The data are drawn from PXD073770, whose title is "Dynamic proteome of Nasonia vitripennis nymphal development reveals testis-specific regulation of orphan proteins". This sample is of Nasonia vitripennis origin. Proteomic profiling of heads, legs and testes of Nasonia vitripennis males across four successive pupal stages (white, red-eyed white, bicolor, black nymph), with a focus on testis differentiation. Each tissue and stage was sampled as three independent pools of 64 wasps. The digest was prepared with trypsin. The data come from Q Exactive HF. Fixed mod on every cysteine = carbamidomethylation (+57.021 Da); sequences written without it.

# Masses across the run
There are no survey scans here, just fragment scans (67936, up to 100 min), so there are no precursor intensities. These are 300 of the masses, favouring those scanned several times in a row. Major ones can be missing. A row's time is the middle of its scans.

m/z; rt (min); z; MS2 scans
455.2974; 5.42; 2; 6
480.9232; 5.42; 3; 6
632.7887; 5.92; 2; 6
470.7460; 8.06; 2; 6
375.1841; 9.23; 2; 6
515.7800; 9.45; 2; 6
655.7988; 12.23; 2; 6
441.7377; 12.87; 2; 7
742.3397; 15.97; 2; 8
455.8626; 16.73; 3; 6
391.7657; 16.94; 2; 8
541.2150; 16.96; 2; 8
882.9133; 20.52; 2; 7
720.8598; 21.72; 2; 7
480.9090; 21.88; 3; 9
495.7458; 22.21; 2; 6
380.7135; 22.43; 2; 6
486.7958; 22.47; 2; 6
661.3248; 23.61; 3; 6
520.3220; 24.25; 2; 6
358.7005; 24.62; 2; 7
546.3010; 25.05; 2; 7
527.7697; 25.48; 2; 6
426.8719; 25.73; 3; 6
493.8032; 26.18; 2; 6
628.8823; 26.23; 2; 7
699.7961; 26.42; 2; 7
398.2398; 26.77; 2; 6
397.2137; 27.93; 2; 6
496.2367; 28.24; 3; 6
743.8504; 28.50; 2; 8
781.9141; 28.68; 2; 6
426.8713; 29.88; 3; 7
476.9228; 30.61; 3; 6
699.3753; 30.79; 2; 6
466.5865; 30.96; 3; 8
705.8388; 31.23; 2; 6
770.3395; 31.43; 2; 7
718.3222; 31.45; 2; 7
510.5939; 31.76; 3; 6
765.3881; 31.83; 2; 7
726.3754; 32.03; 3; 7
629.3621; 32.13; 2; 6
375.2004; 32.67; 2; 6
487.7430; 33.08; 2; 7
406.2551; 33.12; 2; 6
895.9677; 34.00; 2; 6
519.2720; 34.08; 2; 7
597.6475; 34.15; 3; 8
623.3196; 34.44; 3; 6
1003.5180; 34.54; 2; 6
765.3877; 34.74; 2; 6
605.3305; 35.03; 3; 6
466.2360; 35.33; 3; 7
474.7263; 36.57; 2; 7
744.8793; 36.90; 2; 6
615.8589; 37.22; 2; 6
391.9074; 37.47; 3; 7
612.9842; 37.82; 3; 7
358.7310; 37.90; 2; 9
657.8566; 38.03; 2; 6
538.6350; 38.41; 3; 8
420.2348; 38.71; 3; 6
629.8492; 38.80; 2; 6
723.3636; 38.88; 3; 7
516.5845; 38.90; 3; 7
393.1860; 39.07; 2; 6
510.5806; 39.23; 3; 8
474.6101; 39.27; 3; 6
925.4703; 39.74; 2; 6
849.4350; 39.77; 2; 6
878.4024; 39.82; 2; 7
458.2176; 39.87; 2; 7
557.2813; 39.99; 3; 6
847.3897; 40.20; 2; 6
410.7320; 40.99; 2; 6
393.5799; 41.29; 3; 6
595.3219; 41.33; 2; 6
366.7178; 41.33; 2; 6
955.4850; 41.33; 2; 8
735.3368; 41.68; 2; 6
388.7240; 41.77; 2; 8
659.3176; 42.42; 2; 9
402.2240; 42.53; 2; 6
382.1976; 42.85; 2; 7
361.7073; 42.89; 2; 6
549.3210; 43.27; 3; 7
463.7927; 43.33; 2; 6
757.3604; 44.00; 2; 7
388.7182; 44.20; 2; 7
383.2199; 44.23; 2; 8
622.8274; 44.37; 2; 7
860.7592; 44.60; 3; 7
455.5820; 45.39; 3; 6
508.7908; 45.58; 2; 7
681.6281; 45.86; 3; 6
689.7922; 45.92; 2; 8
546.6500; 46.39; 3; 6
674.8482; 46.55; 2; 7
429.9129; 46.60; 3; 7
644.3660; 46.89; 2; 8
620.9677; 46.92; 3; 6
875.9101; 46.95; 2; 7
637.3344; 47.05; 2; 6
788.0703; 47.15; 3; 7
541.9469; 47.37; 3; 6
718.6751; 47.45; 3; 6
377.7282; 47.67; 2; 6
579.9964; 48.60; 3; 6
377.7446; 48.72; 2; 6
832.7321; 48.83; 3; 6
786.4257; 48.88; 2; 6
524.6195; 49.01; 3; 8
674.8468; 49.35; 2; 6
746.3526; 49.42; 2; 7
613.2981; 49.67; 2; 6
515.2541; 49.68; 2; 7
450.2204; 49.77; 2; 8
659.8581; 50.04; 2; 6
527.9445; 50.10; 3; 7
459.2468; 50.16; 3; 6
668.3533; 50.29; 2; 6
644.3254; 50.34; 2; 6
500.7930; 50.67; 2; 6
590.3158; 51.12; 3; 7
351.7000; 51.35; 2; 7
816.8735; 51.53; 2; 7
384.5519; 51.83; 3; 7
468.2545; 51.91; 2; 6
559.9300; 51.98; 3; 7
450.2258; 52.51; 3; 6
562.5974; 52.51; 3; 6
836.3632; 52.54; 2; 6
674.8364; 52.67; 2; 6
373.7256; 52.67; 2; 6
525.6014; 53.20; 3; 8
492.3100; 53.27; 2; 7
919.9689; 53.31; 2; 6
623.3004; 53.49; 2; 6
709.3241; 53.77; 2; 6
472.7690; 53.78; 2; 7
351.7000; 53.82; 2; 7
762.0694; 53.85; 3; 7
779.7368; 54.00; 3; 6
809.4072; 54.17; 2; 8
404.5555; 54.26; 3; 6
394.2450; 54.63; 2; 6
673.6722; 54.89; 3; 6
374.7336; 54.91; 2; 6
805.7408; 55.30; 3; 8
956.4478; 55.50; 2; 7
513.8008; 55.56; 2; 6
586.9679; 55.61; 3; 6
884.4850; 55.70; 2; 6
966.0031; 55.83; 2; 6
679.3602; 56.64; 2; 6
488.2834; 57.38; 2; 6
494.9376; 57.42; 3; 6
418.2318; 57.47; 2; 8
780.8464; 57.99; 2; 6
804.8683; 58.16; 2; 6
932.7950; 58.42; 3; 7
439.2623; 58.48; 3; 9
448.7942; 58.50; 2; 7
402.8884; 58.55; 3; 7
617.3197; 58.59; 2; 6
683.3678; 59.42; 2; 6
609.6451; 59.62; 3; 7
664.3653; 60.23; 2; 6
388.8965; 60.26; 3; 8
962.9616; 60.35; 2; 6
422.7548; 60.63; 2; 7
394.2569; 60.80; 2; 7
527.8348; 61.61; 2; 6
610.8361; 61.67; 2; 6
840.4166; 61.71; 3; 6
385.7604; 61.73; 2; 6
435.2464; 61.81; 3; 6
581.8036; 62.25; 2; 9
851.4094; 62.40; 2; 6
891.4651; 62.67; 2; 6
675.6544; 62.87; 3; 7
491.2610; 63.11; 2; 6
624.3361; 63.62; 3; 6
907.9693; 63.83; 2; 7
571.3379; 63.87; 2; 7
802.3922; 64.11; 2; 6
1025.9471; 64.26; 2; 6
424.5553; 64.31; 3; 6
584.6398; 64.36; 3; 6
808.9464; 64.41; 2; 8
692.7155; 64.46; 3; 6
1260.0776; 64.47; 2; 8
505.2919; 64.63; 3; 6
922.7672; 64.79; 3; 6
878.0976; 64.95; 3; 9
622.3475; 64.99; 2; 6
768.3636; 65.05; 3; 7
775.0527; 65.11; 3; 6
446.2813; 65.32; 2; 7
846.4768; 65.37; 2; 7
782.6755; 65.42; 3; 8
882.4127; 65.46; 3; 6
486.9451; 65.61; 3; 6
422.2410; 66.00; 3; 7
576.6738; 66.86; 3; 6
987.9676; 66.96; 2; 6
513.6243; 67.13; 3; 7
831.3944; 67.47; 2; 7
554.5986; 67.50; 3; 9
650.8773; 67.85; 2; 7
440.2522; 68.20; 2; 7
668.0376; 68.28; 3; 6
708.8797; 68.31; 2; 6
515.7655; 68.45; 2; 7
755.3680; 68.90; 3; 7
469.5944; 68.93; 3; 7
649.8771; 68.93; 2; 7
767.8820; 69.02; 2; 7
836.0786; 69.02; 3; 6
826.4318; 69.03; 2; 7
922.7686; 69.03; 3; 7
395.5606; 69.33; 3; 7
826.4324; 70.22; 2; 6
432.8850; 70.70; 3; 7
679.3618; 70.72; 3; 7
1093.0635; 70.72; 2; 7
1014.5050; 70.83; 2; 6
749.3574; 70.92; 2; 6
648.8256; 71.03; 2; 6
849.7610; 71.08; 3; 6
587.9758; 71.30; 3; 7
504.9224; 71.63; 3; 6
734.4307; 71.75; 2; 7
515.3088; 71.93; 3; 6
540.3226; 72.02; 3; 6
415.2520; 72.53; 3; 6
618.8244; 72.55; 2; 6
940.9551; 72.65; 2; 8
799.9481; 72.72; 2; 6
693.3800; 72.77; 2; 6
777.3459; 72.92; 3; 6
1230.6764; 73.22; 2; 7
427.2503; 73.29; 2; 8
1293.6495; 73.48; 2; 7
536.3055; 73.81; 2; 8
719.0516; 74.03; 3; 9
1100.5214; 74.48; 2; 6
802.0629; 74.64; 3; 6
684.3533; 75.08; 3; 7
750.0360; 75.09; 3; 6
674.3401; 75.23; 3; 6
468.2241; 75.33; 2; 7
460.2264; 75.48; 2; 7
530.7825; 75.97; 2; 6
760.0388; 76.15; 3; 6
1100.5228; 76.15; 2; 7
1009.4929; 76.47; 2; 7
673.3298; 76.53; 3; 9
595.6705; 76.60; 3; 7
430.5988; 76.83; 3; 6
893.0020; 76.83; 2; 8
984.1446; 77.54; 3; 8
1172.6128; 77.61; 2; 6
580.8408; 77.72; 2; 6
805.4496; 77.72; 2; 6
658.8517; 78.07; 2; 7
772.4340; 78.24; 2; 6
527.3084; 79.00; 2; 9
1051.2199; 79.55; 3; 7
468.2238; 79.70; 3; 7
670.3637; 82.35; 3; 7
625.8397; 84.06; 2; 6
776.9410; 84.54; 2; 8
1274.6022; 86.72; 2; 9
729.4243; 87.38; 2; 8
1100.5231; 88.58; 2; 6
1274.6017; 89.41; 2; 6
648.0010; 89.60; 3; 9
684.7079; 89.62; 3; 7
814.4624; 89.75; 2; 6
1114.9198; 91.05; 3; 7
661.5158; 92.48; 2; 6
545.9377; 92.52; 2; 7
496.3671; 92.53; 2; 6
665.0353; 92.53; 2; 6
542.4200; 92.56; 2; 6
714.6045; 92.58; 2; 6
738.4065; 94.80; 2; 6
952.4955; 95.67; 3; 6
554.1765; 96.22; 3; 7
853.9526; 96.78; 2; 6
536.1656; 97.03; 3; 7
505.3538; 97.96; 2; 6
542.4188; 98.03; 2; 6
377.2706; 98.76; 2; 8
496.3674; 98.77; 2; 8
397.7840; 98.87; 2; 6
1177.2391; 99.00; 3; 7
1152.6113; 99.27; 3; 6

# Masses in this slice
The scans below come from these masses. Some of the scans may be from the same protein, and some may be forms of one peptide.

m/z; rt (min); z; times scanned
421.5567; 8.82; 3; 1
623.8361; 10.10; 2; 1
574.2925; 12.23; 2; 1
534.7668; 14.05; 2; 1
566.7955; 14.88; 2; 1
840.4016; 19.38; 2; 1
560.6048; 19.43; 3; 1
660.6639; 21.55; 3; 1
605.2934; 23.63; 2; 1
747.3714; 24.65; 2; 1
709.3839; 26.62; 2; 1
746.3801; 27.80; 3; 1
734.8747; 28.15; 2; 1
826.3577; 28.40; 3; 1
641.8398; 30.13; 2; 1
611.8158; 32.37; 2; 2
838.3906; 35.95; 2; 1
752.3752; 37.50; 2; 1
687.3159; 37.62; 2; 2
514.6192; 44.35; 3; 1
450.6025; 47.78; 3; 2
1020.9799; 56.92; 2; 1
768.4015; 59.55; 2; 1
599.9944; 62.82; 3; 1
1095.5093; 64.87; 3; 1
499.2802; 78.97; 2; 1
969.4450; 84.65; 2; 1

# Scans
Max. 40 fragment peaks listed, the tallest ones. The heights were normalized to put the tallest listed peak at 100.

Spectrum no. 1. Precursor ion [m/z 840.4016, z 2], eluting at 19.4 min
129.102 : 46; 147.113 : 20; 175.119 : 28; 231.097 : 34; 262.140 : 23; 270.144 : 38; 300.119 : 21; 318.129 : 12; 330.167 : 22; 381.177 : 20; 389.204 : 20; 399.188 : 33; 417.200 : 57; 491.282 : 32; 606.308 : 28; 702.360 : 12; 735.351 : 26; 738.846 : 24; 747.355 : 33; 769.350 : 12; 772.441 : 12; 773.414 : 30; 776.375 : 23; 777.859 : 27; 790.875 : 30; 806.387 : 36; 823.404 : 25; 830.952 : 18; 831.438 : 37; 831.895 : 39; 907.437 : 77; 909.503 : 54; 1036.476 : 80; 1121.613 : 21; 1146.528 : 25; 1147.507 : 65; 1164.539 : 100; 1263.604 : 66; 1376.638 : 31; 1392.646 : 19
Identified fragments: 147.113 y1 +K, 262.140 y2 +D, 491.282 y4 +TK, 606.308 y5 +D, 735.351 y6 +E, 806.387 y7 +A, 907.437 y8 +T, 1036.476 y9 +E, 1164.539 y10 +Q, 1263.604 y11 +V, 1392.646 y12 +E, 747.355 y13++ +T, 790.875 y14++ +S, 417.200 b4, 129.102 y1-H2O, 1146.528 y10-H2O, 1147.507 y10-NH3, 738.846 y13-NH3++, 270.144 b3-H2O, 399.188 b4-H2O, 389.204 a4, 831.895 precursor-NH3++, 231.097 TE internal, 300.119 STE-H2O internal, 318.129 STE internal, 330.167 TEV internal
Matches:
1. VSTEVQETAEDTKDK (confidence 99%)
From: Ankyrin-2-like (A0A7M7Q4M8)

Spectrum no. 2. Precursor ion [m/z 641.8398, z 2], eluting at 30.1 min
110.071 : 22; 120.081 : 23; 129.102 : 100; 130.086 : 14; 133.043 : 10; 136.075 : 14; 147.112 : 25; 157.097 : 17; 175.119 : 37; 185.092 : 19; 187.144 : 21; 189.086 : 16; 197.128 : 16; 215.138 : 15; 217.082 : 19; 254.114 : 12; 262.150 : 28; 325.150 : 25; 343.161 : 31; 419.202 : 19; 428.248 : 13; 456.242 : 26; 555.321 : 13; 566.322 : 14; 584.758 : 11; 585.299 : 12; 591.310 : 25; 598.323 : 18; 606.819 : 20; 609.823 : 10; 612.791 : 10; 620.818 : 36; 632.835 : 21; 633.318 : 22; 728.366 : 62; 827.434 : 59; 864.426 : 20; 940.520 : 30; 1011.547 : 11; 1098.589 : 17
Identified fragments: 175.119 y1 +R, 262.150 y2 +S, 591.310 y5 +TVE, 728.366 y6 +H, 827.434 y7 +V, 940.520 y8 +I, 1011.547 y9 +A, 1098.589 y10 +S, 598.323 y11++ +P, 185.092 b2 +SP, 343.161 b4 +SA, 456.242 b5 +I, 254.114 b3-H2O, 325.150 b4-H2O, 157.097 a2, 428.248 a5, 632.835 precursor-H2O++, 189.086 ES-CO internal, 217.082 ES internal, 110.071 H immonium
Matches:
1. SPSAIVHTVESR (confidence 99%)
From: Ankyrin-2-like (A0A7M7Q4M8)

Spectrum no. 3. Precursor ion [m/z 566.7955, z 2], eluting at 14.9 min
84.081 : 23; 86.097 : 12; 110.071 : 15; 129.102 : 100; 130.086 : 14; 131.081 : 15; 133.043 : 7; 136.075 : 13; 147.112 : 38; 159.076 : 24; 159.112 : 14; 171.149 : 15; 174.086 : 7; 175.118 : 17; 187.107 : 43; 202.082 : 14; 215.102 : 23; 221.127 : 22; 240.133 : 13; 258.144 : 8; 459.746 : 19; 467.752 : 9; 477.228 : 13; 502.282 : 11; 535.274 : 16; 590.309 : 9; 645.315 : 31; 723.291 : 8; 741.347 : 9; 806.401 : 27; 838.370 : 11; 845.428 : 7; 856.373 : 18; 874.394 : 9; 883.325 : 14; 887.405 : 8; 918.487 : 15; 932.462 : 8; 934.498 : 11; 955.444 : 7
Identified fragments: 147.112 y1 +K, 918.487 y9, 459.746 y9++, 215.102 b2 +DV, 887.405 b9, 129.102 y1-H2O, 130.086 y1-NH3, 187.107 a2, 258.144 a3, 84.081 K-NH3 immonium
Matches:
1. DVADKTDAAVK (confidence 90%)
From: Ankyrin-2-like (A0A7M7Q4M8)

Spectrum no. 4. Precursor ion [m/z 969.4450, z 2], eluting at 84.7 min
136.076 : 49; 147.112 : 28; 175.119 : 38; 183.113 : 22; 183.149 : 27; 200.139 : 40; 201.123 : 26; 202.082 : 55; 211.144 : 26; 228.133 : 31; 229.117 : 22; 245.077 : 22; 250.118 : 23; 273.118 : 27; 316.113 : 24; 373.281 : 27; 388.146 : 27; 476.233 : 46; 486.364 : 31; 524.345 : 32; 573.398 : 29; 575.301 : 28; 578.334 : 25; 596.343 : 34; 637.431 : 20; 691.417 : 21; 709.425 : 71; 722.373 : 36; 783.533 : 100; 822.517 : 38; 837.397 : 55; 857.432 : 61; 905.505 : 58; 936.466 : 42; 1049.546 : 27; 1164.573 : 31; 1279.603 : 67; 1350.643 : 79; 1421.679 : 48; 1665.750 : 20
Identified fragments: 147.112 y1 +K, 476.233 y4 +EEA, 575.301 y5 +V, 722.373 y6 +F, 837.397 y7 +D, 936.466 y8 +V, 1049.546 y9 +L, 1164.573 y10 +D, 1279.603 y11 +D, 1350.643 y12 +A, 1421.679 y13 +A, 1665.750 y15 +DE, 202.082 b2 +NS, 273.118 b3 +A, 388.146 b4 +D, 200.139 y2-H2O, 201.123 y2-NH3, 229.117 DL internal, 245.077 DE internal, 316.113 ADE internal
Matches:
1. NSADEAADDLVDFVEEAK (confidence 90%)
From: Ankyrin-2-like (A0A7M7Q4M8)

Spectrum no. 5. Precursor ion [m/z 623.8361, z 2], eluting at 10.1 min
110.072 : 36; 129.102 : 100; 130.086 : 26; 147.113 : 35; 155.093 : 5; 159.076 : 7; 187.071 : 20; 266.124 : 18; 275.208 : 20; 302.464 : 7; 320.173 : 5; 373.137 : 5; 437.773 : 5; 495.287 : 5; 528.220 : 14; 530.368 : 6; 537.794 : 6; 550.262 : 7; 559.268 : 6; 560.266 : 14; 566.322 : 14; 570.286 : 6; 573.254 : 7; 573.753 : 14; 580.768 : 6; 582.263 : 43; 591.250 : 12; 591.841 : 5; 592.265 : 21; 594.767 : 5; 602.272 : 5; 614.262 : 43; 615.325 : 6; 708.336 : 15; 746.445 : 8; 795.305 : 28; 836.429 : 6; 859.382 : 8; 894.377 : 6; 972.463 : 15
Identified fragments: 147.113 y1 +K, 275.208 y2 +K, 530.368 y5 +AAI, 746.445 y7 +TD, 437.773 y8++ +K, 495.287 y9++ +D, 566.322 y11++ +AA, 187.071 b2 +DA, 373.137 b4 +AD, 602.272 b6 +KT, 859.382 b9 +DAA, 972.463 b10 +I, 129.102 y1-H2O, 130.086 y1-NH3, 159.076 a2, 615.325 precursor-NH3++
Matches:
1. DAADKTDAAIKK (confidence 99%)
From: Ankyrin-2-like (A0A7M7Q4M8)

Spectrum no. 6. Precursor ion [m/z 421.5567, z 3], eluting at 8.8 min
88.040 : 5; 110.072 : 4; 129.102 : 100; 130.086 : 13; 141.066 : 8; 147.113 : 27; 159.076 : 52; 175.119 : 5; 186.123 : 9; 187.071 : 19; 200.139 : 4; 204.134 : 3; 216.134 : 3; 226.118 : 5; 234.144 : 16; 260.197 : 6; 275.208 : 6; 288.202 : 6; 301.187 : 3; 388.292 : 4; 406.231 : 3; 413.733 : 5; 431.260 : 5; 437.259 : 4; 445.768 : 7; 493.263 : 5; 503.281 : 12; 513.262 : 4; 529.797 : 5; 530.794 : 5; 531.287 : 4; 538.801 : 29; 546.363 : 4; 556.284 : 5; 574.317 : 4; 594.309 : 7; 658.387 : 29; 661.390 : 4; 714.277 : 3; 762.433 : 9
Identified fragments: 147.113 y1 +K, 275.208 y2 +K, 388.292 y3 +I, 546.363 y5 +SA, 661.390 y6 +D, 762.433 y7 +T, 445.768 y8++ +K, 503.281 y9++ +D, 538.801 y10++ +A, 574.317 y11++ +A, 187.071 b2 +DA, 129.102 y1-H2O, 130.086 y1-NH3, 437.259 y8-NH3++, 529.797 y10-H2O++, 88.040 a1, 159.076 a2
Matches:
1. DAADKTDSAIKK (confidence 50%)
2. DAADKTDASIKK (confidence 40%)
Different peptides fit this precursor.
From: Ankyrin-2-like (A0A7M7Q4M8), if the peptide is right

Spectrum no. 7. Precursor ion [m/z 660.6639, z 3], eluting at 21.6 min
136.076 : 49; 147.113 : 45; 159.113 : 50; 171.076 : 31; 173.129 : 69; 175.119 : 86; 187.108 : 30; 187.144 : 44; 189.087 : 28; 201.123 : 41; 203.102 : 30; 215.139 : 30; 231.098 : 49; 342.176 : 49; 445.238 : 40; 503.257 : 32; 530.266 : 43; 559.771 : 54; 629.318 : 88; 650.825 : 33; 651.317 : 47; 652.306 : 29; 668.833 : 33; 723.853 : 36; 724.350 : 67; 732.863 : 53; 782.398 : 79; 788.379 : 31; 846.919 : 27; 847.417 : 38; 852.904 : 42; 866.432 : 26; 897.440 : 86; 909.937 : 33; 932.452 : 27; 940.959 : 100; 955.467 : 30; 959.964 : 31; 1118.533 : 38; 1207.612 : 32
Against scan 1, this peptide measures about 300.18 Da heavier. Shared peaks include that scan's y1. Shifted by that mass, divided by the ion's charge: that scan's y8 to 1207.612 (y11 here), y13++ to 897.440 (y16++ here), y14++ to 940.959 (y17++ here).
Identified fragments: 147.113 y1 +K, 1207.612 y11, 668.833 y12++ +E, 732.863 y13++ +Q, 782.398 y14++ +V, 846.919 y15++ +E, 897.440 y16++ +T, 940.959 y17++ +S, 187.108 b2 +VS, 445.238 y8-NH3++, 723.853 y13-H2O++, 724.350 y13-NH3++, 932.452 y17-NH3++, 159.113 a2, 847.417 y15++ isotope
Matches:
1. VSTEVQETAEDTKDKATK (confidence 90%)
From: Ankyrin-2-like (A0A7M7Q4M8)

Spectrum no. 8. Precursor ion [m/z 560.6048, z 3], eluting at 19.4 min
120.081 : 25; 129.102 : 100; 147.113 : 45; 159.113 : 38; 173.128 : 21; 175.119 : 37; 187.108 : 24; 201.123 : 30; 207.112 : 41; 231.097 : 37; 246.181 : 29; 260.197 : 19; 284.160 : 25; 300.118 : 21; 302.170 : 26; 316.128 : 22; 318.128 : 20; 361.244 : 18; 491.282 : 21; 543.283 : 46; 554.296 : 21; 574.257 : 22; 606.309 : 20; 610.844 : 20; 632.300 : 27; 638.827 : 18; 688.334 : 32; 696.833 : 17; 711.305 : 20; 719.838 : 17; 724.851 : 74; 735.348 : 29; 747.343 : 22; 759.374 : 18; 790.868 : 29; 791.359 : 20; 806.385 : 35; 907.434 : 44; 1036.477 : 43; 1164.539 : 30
The same neutral mass as scan 1, in a different charge state and at about the same time. Recurring here: scan 1's y5, y6, y7, y8, y9, y10, y13++ and y14++.
Identified fragments: 147.113 y1 +K, 491.282 y4 +TKD, 606.309 y5 +D, 735.348 y6 +E, 806.385 y7 +A, 907.434 y8 +T, 1036.477 y9 +E, 1164.539 y10 +Q, 632.300 y11++ +V, 696.833 y12++ +E, 747.343 y13++ +T, 790.868 y14++ +S, 187.108 b2 +VS, 129.102 y1-H2O, 574.257 y10-NH3++, 159.113 a2, 300.118 STE-H2O internal, 318.128 STE internal
Matches:
1. VSTEVQETAEDTKDK (confidence 99%)
From: Ankyrin-2-like (A0A7M7Q4M8)

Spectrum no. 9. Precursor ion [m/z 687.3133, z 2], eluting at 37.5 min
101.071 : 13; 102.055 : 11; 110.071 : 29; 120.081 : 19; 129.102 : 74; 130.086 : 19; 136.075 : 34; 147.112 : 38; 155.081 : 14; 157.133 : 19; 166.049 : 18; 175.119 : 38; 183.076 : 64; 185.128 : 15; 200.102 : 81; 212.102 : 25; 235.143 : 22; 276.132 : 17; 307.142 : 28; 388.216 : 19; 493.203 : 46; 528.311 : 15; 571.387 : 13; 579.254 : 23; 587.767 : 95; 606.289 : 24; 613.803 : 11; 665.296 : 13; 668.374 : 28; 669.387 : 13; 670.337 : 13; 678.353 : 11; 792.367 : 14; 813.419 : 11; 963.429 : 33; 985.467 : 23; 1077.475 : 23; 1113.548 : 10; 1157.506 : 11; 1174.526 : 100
Identified fragments: 147.112 y1 +K, 307.142 y2 +C, 493.203 y4 +GE, 606.289 y5 +I, 792.367 y6 +W, 963.429 y8 +GN, 1077.475 y9 +N, 1174.526 y10 +P, 587.767 y10++, 200.102 b2 +AQ, 129.102 y1-H2O, 130.086 y1-NH3, 1157.506 y10-NH3, 579.254 y10-NH3++, 183.076 b2-NH3, 212.102 PN internal, 101.071 Q immonium, 102.055 E immonium
Matches:
1. AQPNGNWIGECK (confidence 90%)
From: GRAM domain-containing protein (A0A7M7G6K5)

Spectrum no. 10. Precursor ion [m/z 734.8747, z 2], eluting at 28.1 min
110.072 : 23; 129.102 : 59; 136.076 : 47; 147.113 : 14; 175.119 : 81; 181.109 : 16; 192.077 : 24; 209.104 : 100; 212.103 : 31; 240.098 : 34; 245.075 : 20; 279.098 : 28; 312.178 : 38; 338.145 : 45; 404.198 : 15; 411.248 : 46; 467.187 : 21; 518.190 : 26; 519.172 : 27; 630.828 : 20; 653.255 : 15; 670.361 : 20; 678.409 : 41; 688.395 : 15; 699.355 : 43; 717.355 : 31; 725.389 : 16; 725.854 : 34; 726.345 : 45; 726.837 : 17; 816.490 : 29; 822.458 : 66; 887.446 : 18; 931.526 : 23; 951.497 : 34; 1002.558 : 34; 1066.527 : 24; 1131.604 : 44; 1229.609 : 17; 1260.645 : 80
Identified fragments: 175.119 y1 +R, 688.395 y6, 816.490 y7 +K, 931.526 y8 +D, 1002.558 y9 +A, 1131.604 y10 +E, 1260.645 y11 +E, 630.828 y11++, 699.355 y12++ +H, 209.104 b2 +AH, 338.145 b3 +E, 467.187 b4 +E, 653.255 b6 +AD, 181.109 a2, 110.072 H immonium
Matches:
1. AHEEADKIESLAR (confidence 99%)
From: Ankyrin-2-like (A0A7M7Q4M8)

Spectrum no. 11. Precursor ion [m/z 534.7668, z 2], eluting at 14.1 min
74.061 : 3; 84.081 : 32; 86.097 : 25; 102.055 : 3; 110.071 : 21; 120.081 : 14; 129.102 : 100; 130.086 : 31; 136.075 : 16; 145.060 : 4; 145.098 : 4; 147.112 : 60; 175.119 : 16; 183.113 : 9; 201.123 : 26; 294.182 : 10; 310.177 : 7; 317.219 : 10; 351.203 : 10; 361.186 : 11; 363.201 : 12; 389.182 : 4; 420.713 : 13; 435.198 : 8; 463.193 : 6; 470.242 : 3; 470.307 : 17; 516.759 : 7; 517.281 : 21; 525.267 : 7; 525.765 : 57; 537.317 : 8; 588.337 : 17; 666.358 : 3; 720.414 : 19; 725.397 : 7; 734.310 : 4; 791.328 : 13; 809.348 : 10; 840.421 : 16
Identified fragments: 147.112 y1 +K, 317.219 y3 +GI, 588.337 y6 +AAE, 725.397 y7 +H, 363.201 y7++, 840.421 y8 +D, 420.713 y8++, 470.242 y9++ +V, 809.348 b8, 129.102 y1-H2O, 130.086 y1-NH3, 463.193 b4-H2O, 734.310 b7-H2O, 791.328 b8-H2O, 102.055 a1, 201.123 a2, 525.765 precursor-H2O++, 84.081 K-NH3 immonium, 86.097 L/I immonium, 110.071 H immonium
Matches:
1. EVDHAAEGIK (confidence 90%)
From: Ankyrin-2-like (A0A7M7Q4M8)

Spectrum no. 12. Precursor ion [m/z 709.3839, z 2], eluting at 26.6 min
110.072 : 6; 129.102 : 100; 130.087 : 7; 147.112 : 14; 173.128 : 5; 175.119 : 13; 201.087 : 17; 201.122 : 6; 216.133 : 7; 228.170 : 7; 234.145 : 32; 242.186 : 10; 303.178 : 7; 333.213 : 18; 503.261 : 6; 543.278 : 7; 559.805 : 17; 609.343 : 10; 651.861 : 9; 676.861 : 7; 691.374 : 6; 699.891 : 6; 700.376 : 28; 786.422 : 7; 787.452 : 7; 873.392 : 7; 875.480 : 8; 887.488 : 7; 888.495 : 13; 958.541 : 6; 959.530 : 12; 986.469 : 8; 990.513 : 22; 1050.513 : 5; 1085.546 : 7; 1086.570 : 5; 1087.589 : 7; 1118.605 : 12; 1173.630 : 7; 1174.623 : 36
Identified fragments: 147.112 y1 +K, 234.145 y2 +S, 333.213 y3 +V, 875.480 y8, 990.513 y9 +D, 1118.605 y10 +K, 559.805 y10++, 609.343 y11++ +V, 201.087 b2 +EA, 543.278 b5 +VKD, 873.392 b8 +TND, 986.469 b9 +L, 1085.546 b10 +V, 129.102 y1-H2O, 130.087 y1-NH3, 216.133 y2-H2O, 700.376 precursor-H2O++, 228.170 VK internal
Matches:
1. EAVKDTNDLVVSK (confidence 99%)
From: Ankyrin-2-like (A0A7M7Q4M8)

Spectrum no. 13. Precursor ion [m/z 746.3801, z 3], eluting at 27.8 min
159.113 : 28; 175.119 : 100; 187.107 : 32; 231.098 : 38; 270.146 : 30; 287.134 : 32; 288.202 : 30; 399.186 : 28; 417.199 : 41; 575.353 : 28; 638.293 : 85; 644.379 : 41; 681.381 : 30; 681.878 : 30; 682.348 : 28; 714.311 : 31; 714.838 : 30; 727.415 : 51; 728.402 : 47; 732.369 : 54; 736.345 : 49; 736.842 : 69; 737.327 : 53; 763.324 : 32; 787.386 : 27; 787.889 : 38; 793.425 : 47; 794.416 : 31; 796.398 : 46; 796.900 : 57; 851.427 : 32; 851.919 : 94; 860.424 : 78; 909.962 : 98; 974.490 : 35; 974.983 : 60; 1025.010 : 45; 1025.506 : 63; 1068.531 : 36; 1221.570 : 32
Identified fragments: 732.369 y14++, 796.398 y15++ +Q, 860.424 y16++ +Q, 909.962 y17++ +V, 974.490 y18++ +E, 1025.010 y19++ +T, 1068.531 y20++ +S, 187.107 b2 +VS, 417.199 b4 +TE, 787.386 y15-H2O++, 787.889 y15-NH3++, 851.427 y16-H2O++, 851.919 y16-NH3++, 270.146 b3-H2O, 399.186 b4-H2O, 159.113 a2, 231.098 TE internal, 287.134 ATN internal, 796.900 y15++ isotope, 974.983 y18++ isotope, 1025.506 y19++ isotope
Matches:
1. VSTEVQQTAEDTKDKATNAAK with an M+2 precursor (confidence 90%)
From: Ankyrin-2-like (A0A7M7Q4M8)

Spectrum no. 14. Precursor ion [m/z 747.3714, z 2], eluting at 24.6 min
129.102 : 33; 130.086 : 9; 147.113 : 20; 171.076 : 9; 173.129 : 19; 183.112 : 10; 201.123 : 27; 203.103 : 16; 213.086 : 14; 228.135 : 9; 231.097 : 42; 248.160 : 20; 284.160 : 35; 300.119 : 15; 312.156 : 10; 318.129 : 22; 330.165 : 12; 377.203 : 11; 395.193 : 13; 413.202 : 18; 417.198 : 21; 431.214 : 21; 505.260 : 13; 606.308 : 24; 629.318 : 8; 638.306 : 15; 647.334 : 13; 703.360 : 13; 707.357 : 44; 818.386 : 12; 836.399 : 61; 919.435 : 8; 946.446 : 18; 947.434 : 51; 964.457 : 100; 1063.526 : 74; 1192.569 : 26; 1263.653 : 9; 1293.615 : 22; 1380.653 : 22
Identified fragments: 147.113 y1 +K, 248.160 y2 +T, 377.203 y3 +E, 505.260 y4 +Q, 606.308 y5 +T, 707.357 y6 +T, 836.399 y7 +E, 964.457 y8 +Q, 1063.526 y9 +V, 1192.569 y10 +E, 1293.615 y11 +T, 1380.653 y12 +S, 201.123 b2 +IS, 431.214 b4 +TE, 129.102 y1-H2O, 130.086 y1-NH3, 818.386 y7-H2O, 946.446 y8-H2O, 947.434 y8-NH3, 638.306 y11-H2O++, 183.112 b2-H2O, 284.160 b3-H2O, 413.202 b4-H2O, 173.129 a2, 203.103 TT internal, 213.086 TE-H2O internal, 228.135 VQ internal, 231.097 TE internal, 300.119 STE-H2O internal, 312.156 TEV-H2O internal, 318.129 STE internal, 330.165 TEV internal, 417.198 STEV internal
Matches:
1. ISTEVQETTQETK (confidence 99%)
From: Ankyrin-2-like (A0A7M7Q4M8)

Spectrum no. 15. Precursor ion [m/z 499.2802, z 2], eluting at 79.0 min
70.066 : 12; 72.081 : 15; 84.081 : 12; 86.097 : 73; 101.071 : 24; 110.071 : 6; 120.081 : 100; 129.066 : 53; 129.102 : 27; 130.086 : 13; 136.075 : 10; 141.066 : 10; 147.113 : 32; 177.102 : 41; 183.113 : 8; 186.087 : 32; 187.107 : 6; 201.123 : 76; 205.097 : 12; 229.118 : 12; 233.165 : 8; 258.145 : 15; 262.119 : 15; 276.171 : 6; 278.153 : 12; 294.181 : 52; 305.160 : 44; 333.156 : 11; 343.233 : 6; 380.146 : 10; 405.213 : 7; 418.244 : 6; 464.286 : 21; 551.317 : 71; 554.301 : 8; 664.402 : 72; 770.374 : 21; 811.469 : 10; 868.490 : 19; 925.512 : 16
Identified fragments: 147.113 y1 +K, 294.181 y2 +F, 464.286 y4 +GI, 551.317 y5 +S, 664.402 y6 +L, 811.469 y7 +F, 868.490 y8 +G, 925.512 y9 +G, 129.066 b2 +AG, 186.087 b3 +G, 333.156 b4 +F, 129.102 y1-H2O, 130.086 y1-NH3, 276.171 y2-H2O, 101.071 a2, 305.160 a4, 177.102 GF-CO internal, 183.113 LS-H2O internal, 201.123 LS internal, 205.097 GF internal, 258.145 LSG internal, 262.119 GGF internal, 405.213 GFLS internal, 84.081 K-NH3 immonium, 86.097 L/I immonium, 120.081 F immonium
Matches:
1. AGGFLSGIFK with an M+1 precursor (confidence 99%)
From: Ankyrin-2-like (A0A7M7Q4M8)

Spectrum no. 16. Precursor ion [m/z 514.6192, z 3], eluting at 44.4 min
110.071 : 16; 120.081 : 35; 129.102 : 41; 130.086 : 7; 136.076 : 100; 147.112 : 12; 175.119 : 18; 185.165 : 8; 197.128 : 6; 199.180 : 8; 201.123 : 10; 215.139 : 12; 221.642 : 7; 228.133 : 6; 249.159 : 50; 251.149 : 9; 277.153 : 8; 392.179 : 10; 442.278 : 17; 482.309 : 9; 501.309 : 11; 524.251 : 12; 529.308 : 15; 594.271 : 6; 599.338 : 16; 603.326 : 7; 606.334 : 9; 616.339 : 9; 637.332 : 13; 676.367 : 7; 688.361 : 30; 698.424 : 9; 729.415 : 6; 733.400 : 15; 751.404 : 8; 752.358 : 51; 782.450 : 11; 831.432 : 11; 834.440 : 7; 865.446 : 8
Identified fragments: 175.119 y1 +R, 442.278 y4 +PLG, 221.642 y4++, 529.308 y5 +S, 676.367 y6 +F, 733.400 y7 +G, 834.440 y8 +T, 110.071 H immonium, 120.081 F immonium
Matches:
1. KHEITVTGFSPLGR (confidence 90%)
From: NADP-dependent oxidoreductase domain-containing protein (A0A7M7QR65)

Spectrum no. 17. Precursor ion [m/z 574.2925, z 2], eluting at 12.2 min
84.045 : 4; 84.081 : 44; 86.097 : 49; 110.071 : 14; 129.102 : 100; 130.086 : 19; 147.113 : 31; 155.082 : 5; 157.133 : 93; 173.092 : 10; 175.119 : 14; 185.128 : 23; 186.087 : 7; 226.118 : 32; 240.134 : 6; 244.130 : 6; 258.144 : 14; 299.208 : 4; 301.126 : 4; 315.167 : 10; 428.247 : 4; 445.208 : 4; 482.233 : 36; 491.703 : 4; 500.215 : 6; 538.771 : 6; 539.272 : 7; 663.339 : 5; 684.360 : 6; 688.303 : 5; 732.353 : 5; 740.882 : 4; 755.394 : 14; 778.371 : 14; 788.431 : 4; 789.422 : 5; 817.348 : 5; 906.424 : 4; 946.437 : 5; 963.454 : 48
Identified fragments: 147.113 y1 +K, 663.339 y5, 778.371 y6 +D, 906.424 y7 +Q, 963.454 y8 +G, 482.233 y8++, 538.771 y9++ +I, 185.128 b2 +AI, 129.102 y1-H2O, 130.086 y1-NH3, 258.144 y2-H2O, 445.208 y7-NH3++, 946.437 y8-NH3, 157.133 a2, 186.087 GQ internal, 84.045 E-H2O immonium, 84.081 K-NH3 immonium, 86.097 L/I immonium, 539.272 y9++ isotope
Matches:
1. AIGQDCKVEK (confidence 99%)
From: VWFC domain-containing protein (A0A7M7IMN5)

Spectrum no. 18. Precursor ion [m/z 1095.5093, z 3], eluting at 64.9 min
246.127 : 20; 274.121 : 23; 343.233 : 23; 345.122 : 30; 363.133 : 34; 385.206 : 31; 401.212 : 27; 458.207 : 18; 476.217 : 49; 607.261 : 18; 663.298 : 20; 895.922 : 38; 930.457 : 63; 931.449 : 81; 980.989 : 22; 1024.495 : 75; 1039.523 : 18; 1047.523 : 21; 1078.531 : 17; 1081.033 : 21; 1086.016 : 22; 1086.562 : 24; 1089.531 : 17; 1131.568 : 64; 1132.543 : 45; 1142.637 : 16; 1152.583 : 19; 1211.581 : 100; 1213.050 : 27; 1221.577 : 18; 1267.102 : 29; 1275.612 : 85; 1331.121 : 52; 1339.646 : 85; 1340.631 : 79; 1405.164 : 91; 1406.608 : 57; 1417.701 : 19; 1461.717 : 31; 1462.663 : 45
Identified fragments: 343.233 y3 +PVK, 663.298 y5 +CC, 930.457 y8 +PGI, 1221.577 y10 +YQ, 1417.701 y12 +PV, 895.922 y15++ +GCR, 931.449 y16++ +A, 980.989 y17++ +V, 1024.495 y18++ +S, 1081.033 y19++ +L, 1131.568 y20++ +T, 1211.581 y21++ +C, 1275.612 y22++ +Q, 1339.646 y23++ +Q, 1405.164 y24++ +M, 1461.717 y25++ +L, 363.133 b3 +TTC, 476.217 b4 +L, 607.261 b5 +M, 1267.102 y22-NH3++, 1331.121 y23-NH3++, 345.122 b3-H2O, 458.207 b4-H2O, 1406.608 b12-NH3, 1462.663 b25-H2O++, 246.127 CL-CO internal, 274.121 CL internal
Matches:
1. TTCLMQQCTLSVAGCRPVYQPGICCPVK (confidence 99%)
From: VWFC domain-containing protein (A0A7M7IMN5)

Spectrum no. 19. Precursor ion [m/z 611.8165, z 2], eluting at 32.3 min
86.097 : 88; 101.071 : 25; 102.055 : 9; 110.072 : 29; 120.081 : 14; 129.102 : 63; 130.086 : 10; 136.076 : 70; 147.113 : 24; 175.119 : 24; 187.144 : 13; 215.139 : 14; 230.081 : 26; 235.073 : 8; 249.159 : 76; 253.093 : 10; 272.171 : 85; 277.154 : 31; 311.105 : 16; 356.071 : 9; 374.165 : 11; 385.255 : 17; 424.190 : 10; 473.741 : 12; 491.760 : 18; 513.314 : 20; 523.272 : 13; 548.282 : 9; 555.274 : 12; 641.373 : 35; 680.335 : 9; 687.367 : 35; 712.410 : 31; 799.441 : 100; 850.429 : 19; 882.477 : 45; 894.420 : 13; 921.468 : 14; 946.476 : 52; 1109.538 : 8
Identified fragments: 175.119 y1 +R, 272.171 y2 +P, 385.255 y3 +I, 513.314 y4 +Q, 641.373 y5 +Q, 712.410 y6 +A, 799.441 y7 +S, 946.476 y8 +M[+15.9949], 473.741 y8++, 1109.538 y9 +Y, 555.274 y9++, 277.154 b2 +IY, 424.190 b3 +M[+15.9949], 882.477 y8-CH4SO, 523.272 y9-CH4SO++, 249.159 a2, 235.073 M[+15.9949]S internal, 311.105 YM[+15.9949] internal, 86.097 L/I immonium, 101.071 Q immonium, 136.076 Y immonium
Matches:
1. IYM[+15.9949]SAQQIPR (confidence 99%)
From: VWFC domain-containing protein (A0A7M7IMN5)

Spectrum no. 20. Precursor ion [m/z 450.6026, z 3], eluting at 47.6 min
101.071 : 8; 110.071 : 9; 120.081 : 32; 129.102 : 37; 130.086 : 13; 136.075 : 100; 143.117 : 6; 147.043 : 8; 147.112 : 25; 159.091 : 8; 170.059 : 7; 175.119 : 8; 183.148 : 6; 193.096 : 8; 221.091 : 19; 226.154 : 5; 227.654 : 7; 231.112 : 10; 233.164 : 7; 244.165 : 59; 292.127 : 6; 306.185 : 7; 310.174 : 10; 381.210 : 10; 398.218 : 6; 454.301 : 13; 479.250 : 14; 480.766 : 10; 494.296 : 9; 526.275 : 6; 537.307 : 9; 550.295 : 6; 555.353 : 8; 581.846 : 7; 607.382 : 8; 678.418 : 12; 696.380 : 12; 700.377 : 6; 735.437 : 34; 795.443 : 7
Identified fragments: 147.112 y1 +K, 244.165 y2 +P, 454.301 y4 +PI, 227.654 y4++, 555.353 y5 +T, 398.218 b3 +FIH, 526.275 b4 +Q, 696.380 b6 +LG, 795.443 b7 +V, 129.102 y1-H2O, 130.086 y1-NH3, 226.154 y2-H2O, 233.164 a2, 101.071 Q immonium, 110.071 H immonium, 120.081 F immonium
Matches:
1. FIHQLGVTPIPK (confidence 99%)
From: NADP-dependent oxidoreductase domain-containing protein (A0A7M7QR65)

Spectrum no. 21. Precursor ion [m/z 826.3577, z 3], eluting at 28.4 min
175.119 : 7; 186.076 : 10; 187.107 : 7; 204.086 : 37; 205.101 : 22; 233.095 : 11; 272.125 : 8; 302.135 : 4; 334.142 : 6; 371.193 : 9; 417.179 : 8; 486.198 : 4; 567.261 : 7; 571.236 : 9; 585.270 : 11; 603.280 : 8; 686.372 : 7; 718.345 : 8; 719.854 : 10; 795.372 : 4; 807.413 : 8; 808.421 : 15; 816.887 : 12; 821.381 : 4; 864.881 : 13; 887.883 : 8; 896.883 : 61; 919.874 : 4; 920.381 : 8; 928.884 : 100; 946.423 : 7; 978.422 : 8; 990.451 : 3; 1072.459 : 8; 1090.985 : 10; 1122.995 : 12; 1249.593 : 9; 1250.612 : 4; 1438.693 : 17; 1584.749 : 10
Identified fragments: 928.884 y16++, 978.422 y17++ +V, 1072.459 y19++ +TS, 1122.995 y20++ +T, 233.095 b2 +TM, 334.142 b3 +T, 718.345 b7, 920.381 b17++, 896.883 y16-CH4SO++, 919.874 y16-H2O++, 946.423 y17-CH4SO++, 1090.985 y20-CH4SO++, 417.179 b4-H2O, 603.280 b6-H2O, 205.101 a2, 302.135 ATE internal, 571.236 PGATED internal
Matches:
1. TMTTSVPGATEDSEEM[+15.9949]RESM[+15.9949]QK (confidence 90%)
From: Ankyrin-2-like (A0A7M7Q4M8)

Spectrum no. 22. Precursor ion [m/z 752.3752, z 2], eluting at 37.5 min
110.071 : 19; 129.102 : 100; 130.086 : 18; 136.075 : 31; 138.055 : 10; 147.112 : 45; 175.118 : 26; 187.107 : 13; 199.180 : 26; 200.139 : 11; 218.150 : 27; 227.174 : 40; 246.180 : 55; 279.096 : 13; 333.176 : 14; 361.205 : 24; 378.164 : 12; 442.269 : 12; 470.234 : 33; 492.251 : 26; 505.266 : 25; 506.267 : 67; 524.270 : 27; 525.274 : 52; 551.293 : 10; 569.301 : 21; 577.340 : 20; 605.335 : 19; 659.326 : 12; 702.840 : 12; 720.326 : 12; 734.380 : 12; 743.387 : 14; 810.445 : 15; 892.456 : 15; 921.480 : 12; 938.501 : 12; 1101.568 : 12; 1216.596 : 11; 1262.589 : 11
Identified fragments: 147.112 y1 +K, 218.150 y2 +A, 333.176 y3 +D, 470.234 y4 +H, 569.301 y5 +V, 810.445 y7 +QI, 938.501 y8 +Q, 1101.568 y9 +Y, 551.293 y9++, 1216.596 y10 +D, 659.326 y11++ +T, 702.840 y12++ +S, 187.107 b2 +VS, 129.102 y1-H2O, 130.086 y1-NH3, 200.139 y2-H2O, 921.480 y8-NH3, 110.071 H immonium, 136.075 Y immonium
Matches:
1. VSTDYQQIVHDAK (confidence 99%)
From: Ankyrin-2-like (A0A7M7Q4M8)

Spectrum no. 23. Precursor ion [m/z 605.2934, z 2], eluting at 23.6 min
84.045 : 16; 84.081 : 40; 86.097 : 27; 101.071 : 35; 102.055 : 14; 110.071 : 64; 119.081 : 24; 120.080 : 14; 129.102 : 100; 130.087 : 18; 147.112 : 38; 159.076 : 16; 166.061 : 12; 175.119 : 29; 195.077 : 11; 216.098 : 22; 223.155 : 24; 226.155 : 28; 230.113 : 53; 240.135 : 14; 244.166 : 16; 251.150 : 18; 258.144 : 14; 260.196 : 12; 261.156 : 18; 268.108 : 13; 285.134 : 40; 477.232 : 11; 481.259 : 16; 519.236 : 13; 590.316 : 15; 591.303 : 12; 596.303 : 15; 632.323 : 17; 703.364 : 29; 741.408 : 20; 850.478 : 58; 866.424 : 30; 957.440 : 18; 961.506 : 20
Identified fragments: 147.112 y1 +K, 519.236 y4 +NEE, 632.323 y5 +L, 703.364 y6 +A, 866.424 y7 +Y, 216.098 b2 +TN, 129.102 y1-H2O, 130.087 y1-NH3, 258.144 y2-H2O, 84.045 E-H2O immonium, 84.081 K-NH3 immonium, 86.097 L/I immonium, 101.071 Q immonium, 102.055 E immonium
Matches:
1. TNQYALNEEK (confidence 99%)
From: Ankyrin-2-like (A0A7M7Q4M8)

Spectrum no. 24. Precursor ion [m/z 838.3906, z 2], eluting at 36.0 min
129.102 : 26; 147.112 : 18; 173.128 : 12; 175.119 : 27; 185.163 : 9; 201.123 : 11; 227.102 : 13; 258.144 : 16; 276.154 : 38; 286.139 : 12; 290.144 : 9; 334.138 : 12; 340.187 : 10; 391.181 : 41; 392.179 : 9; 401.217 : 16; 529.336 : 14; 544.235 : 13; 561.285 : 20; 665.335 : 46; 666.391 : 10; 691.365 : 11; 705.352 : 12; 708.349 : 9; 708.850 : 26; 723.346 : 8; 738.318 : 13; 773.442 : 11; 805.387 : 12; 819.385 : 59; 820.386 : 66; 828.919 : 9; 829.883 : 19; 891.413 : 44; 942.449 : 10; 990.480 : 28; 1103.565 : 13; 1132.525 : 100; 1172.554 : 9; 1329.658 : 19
Identified fragments: 147.112 y1 +K, 805.387 y7, 942.449 y8 +H, 1172.554 y10 +TE, 738.318 y13++ +SSE, 201.123 b2 +SL, 129.102 y1-H2O, 173.128 a2, 829.883 precursor-NH3++
Matches:
1. SLSSETEHDDDISLK (confidence 90%)
From: Ankyrin-2-like (A0A7M7Q4M8)

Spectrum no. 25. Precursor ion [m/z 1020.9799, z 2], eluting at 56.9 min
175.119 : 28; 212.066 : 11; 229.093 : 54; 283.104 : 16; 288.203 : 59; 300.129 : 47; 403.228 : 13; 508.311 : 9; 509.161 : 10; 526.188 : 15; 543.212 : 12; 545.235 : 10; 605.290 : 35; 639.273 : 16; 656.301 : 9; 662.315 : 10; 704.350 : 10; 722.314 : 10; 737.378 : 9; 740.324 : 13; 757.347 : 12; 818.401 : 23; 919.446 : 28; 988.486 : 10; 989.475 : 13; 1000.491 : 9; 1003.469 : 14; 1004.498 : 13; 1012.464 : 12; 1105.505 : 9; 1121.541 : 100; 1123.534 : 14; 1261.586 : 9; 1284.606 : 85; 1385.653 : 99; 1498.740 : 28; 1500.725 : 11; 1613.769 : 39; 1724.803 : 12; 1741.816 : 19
Identified fragments: 175.119 y1 +R, 288.203 y2 +L, 403.228 y3 +D, 605.290 y5 +SD, 704.350 y6 +V, 818.401 y7 +N, 919.446 y8 +T, 1121.541 y10 +TT, 1284.606 y11 +Y, 1385.653 y12 +T, 1498.740 y13 +L, 1613.769 y14 +D, 1741.816 y15 +Q, 229.093 b2 +NN, 300.129 b3 +A, 543.212 b5 +QD, 656.301 b6 +L, 757.347 b7 +T, 1003.469 y9-NH3, 1724.803 y15-NH3, 212.066 b2-NH3, 283.104 b3-NH3, 526.188 b5-NH3, 639.273 b6-NH3, 740.324 b7-NH3, 1012.464 precursor-NH3++
Matches:
1. NNAQDLTYTTTNVSDDLR (confidence 99%)
From: Ankyrin-2-like (A0A7M7Q4M8)

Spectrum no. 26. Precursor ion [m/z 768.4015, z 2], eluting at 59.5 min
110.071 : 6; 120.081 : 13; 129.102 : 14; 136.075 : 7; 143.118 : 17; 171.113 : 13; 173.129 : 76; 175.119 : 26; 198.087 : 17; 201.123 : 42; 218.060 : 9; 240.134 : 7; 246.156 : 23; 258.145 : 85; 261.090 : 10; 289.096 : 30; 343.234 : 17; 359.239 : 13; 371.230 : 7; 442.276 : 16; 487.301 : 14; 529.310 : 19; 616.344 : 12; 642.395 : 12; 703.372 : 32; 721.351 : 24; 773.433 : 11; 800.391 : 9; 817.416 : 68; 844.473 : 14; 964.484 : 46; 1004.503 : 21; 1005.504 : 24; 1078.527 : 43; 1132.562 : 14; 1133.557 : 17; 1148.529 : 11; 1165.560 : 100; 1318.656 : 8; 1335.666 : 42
Identified fragments: 175.119 y1 +R, 246.156 y2 +A, 359.239 y3 +I, 487.301 y4 +Q, 616.344 y5 +E, 703.372 y6 +S, 817.416 y7 +N, 964.484 y8 +F, 1078.527 y9 +N, 1165.560 y10 +S, 1335.666 y12 +GL, 201.123 b2 +SI, 258.145 b3 +G, 371.230 b4 +L, 800.391 y7-NH3, 1148.529 y10-NH3, 240.134 b3-H2O, 173.129 a2, 343.234 a4, 143.118 IG-CO internal, 171.113 IG internal, 120.081 F immonium
Matches:
1. SIGLSNFNSEQIAR (confidence 90%)
From: NADP-dependent oxidoreductase domain-containing protein (A0A7M7QR65)
Probable second peptide in the scan: GCALQCAMLSPAVR/2 at m/z 767.37, with 218.060 b2, 289.096 b3, 442.276 y4, 529.310 y5, 642.395 y6, 773.433 y7, 844.473 y8, 1004.503 y9, 1132.562 y10

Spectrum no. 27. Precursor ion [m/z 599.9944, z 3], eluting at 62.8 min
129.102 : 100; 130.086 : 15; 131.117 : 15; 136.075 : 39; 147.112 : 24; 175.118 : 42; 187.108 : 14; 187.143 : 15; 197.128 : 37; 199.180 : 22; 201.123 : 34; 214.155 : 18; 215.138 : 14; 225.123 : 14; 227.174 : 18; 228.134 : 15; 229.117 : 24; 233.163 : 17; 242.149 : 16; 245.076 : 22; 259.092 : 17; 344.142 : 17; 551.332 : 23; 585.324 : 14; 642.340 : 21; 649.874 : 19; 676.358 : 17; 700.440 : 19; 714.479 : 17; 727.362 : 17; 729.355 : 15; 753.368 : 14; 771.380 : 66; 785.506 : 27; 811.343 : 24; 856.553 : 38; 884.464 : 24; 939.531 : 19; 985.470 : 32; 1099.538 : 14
Identified fragments: 147.112 y1 +K, 642.340 y5, 771.380 y6 +E, 884.464 y7 +I, 1099.538 y9 +NT, 585.324 b5, 129.102 y1-H2O, 130.086 y1-NH3, 753.368 y6-H2O
Matches:
1. IKDEVLNTIENMHLK with an M+1 precursor (confidence 90%)
From: Ankyrin-2-like (A0A7M7Q4M8)

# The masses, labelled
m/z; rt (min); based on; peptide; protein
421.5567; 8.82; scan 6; DAADKTDSAIKK (uncertain); Ankyrin-2-like (A0A7M7Q4M8), if the peptide is right
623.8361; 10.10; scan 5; DAADKTDAAIKK; Ankyrin-2-like (A0A7M7Q4M8)
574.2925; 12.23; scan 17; AIGQDCKVEK; VWFC domain-containing protein (A0A7M7IMN5)
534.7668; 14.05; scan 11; EVDHAAEGIK; Ankyrin-2-like (A0A7M7Q4M8)
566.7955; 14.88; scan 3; DVADKTDAAVK; Ankyrin-2-like (A0A7M7Q4M8)
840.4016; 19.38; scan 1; VSTEVQETAEDTKDK; Ankyrin-2-like (A0A7M7Q4M8)
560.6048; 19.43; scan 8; VSTEVQETAEDTKDK; Ankyrin-2-like (A0A7M7Q4M8)
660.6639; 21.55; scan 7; VSTEVQETAEDTKDKATK; Ankyrin-2-like (A0A7M7Q4M8)
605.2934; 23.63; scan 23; TNQYALNEEK; Ankyrin-2-like (A0A7M7Q4M8)
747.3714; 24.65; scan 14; ISTEVQETTQETK; Ankyrin-2-like (A0A7M7Q4M8)
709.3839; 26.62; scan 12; EAVKDTNDLVVSK; Ankyrin-2-like (A0A7M7Q4M8)
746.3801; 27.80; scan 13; VSTEVQQTAEDTKDKATNAAK with an M+2 precursor; Ankyrin-2-like (A0A7M7Q4M8)
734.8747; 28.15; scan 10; AHEEADKIESLAR; Ankyrin-2-like (A0A7M7Q4M8)
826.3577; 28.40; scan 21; TMTTSVPGATEDSEEM[+15.9949]RESM[+15.9949]QK; Ankyrin-2-like (A0A7M7Q4M8)
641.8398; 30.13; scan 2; SPSAIVHTVESR; Ankyrin-2-like (A0A7M7Q4M8)
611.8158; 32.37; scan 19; IYM[+15.9949]SAQQIPR; VWFC domain-containing protein (A0A7M7IMN5)
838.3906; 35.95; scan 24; SLSSETEHDDDISLK; Ankyrin-2-like (A0A7M7Q4M8)
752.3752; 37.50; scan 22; VSTDYQQIVHDAK; Ankyrin-2-like (A0A7M7Q4M8)
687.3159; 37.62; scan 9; AQPNGNWIGECK; GRAM domain-containing protein (A0A7M7G6K5)
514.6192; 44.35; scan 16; KHEITVTGFSPLGR; NADP-dependent oxidoreductase domain-containing protein (A0A7M7QR65)
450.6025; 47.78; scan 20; FIHQLGVTPIPK; NADP-dependent oxidoreductase domain-containing protein (A0A7M7QR65)
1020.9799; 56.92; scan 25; NNAQDLTYTTTNVSDDLR; Ankyrin-2-like (A0A7M7Q4M8)
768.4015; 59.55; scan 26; SIGLSNFNSEQIAR; NADP-dependent oxidoreductase domain-containing protein (A0A7M7QR65)
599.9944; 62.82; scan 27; IKDEVLNTIENMHLK with an M+1 precursor; Ankyrin-2-like (A0A7M7Q4M8)
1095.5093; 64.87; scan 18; TTCLMQQCTLSVAGCRPVYQPGICCPVK; VWFC domain-containing protein (A0A7M7IMN5)
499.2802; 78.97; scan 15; AGGFLSGIFK with an M+1 precursor; Ankyrin-2-like (A0A7M7Q4M8)
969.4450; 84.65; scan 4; NSADEAADDLVDFVEEAK; Ankyrin-2-like (A0A7M7Q4M8)

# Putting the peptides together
- Scans 1, 2, 3, 4, 5, 7, 8, 10, 11, 12, 13, 14, 15, 21, 22, 23, 24, 25 and 27: 18 peptides of Ankyrin-2-like (A0A7M7Q4M8). These scans cover residues 5635-5645, 5693-5705, 5749-5761, 5774-5788, 5812-5829, 5894-5903, 6076-6093, 6616-6628, 6772-6783, 6788-6797, 6886-6906, 6936-6953, 6956-6968, 6994-7008, 7105-7114, 7169-7180 and 7604-7625 of its 7638 residues. Scan 6 may belong here too.
- Scans 16, 20 and 26: 3 peptides of NADP-dependent oxidoreductase domain-containing protein (A0A7M7QR65). These scans cover residues 157-170, 201-214 and 248-259 of its 312 residues.
- Scans 17, 18 and 19: 3 peptides of VWFC domain-containing protein (A0A7M7IMN5). These scans cover residues 92-101, 176-203 and 2480-2489 of its 2629 residues.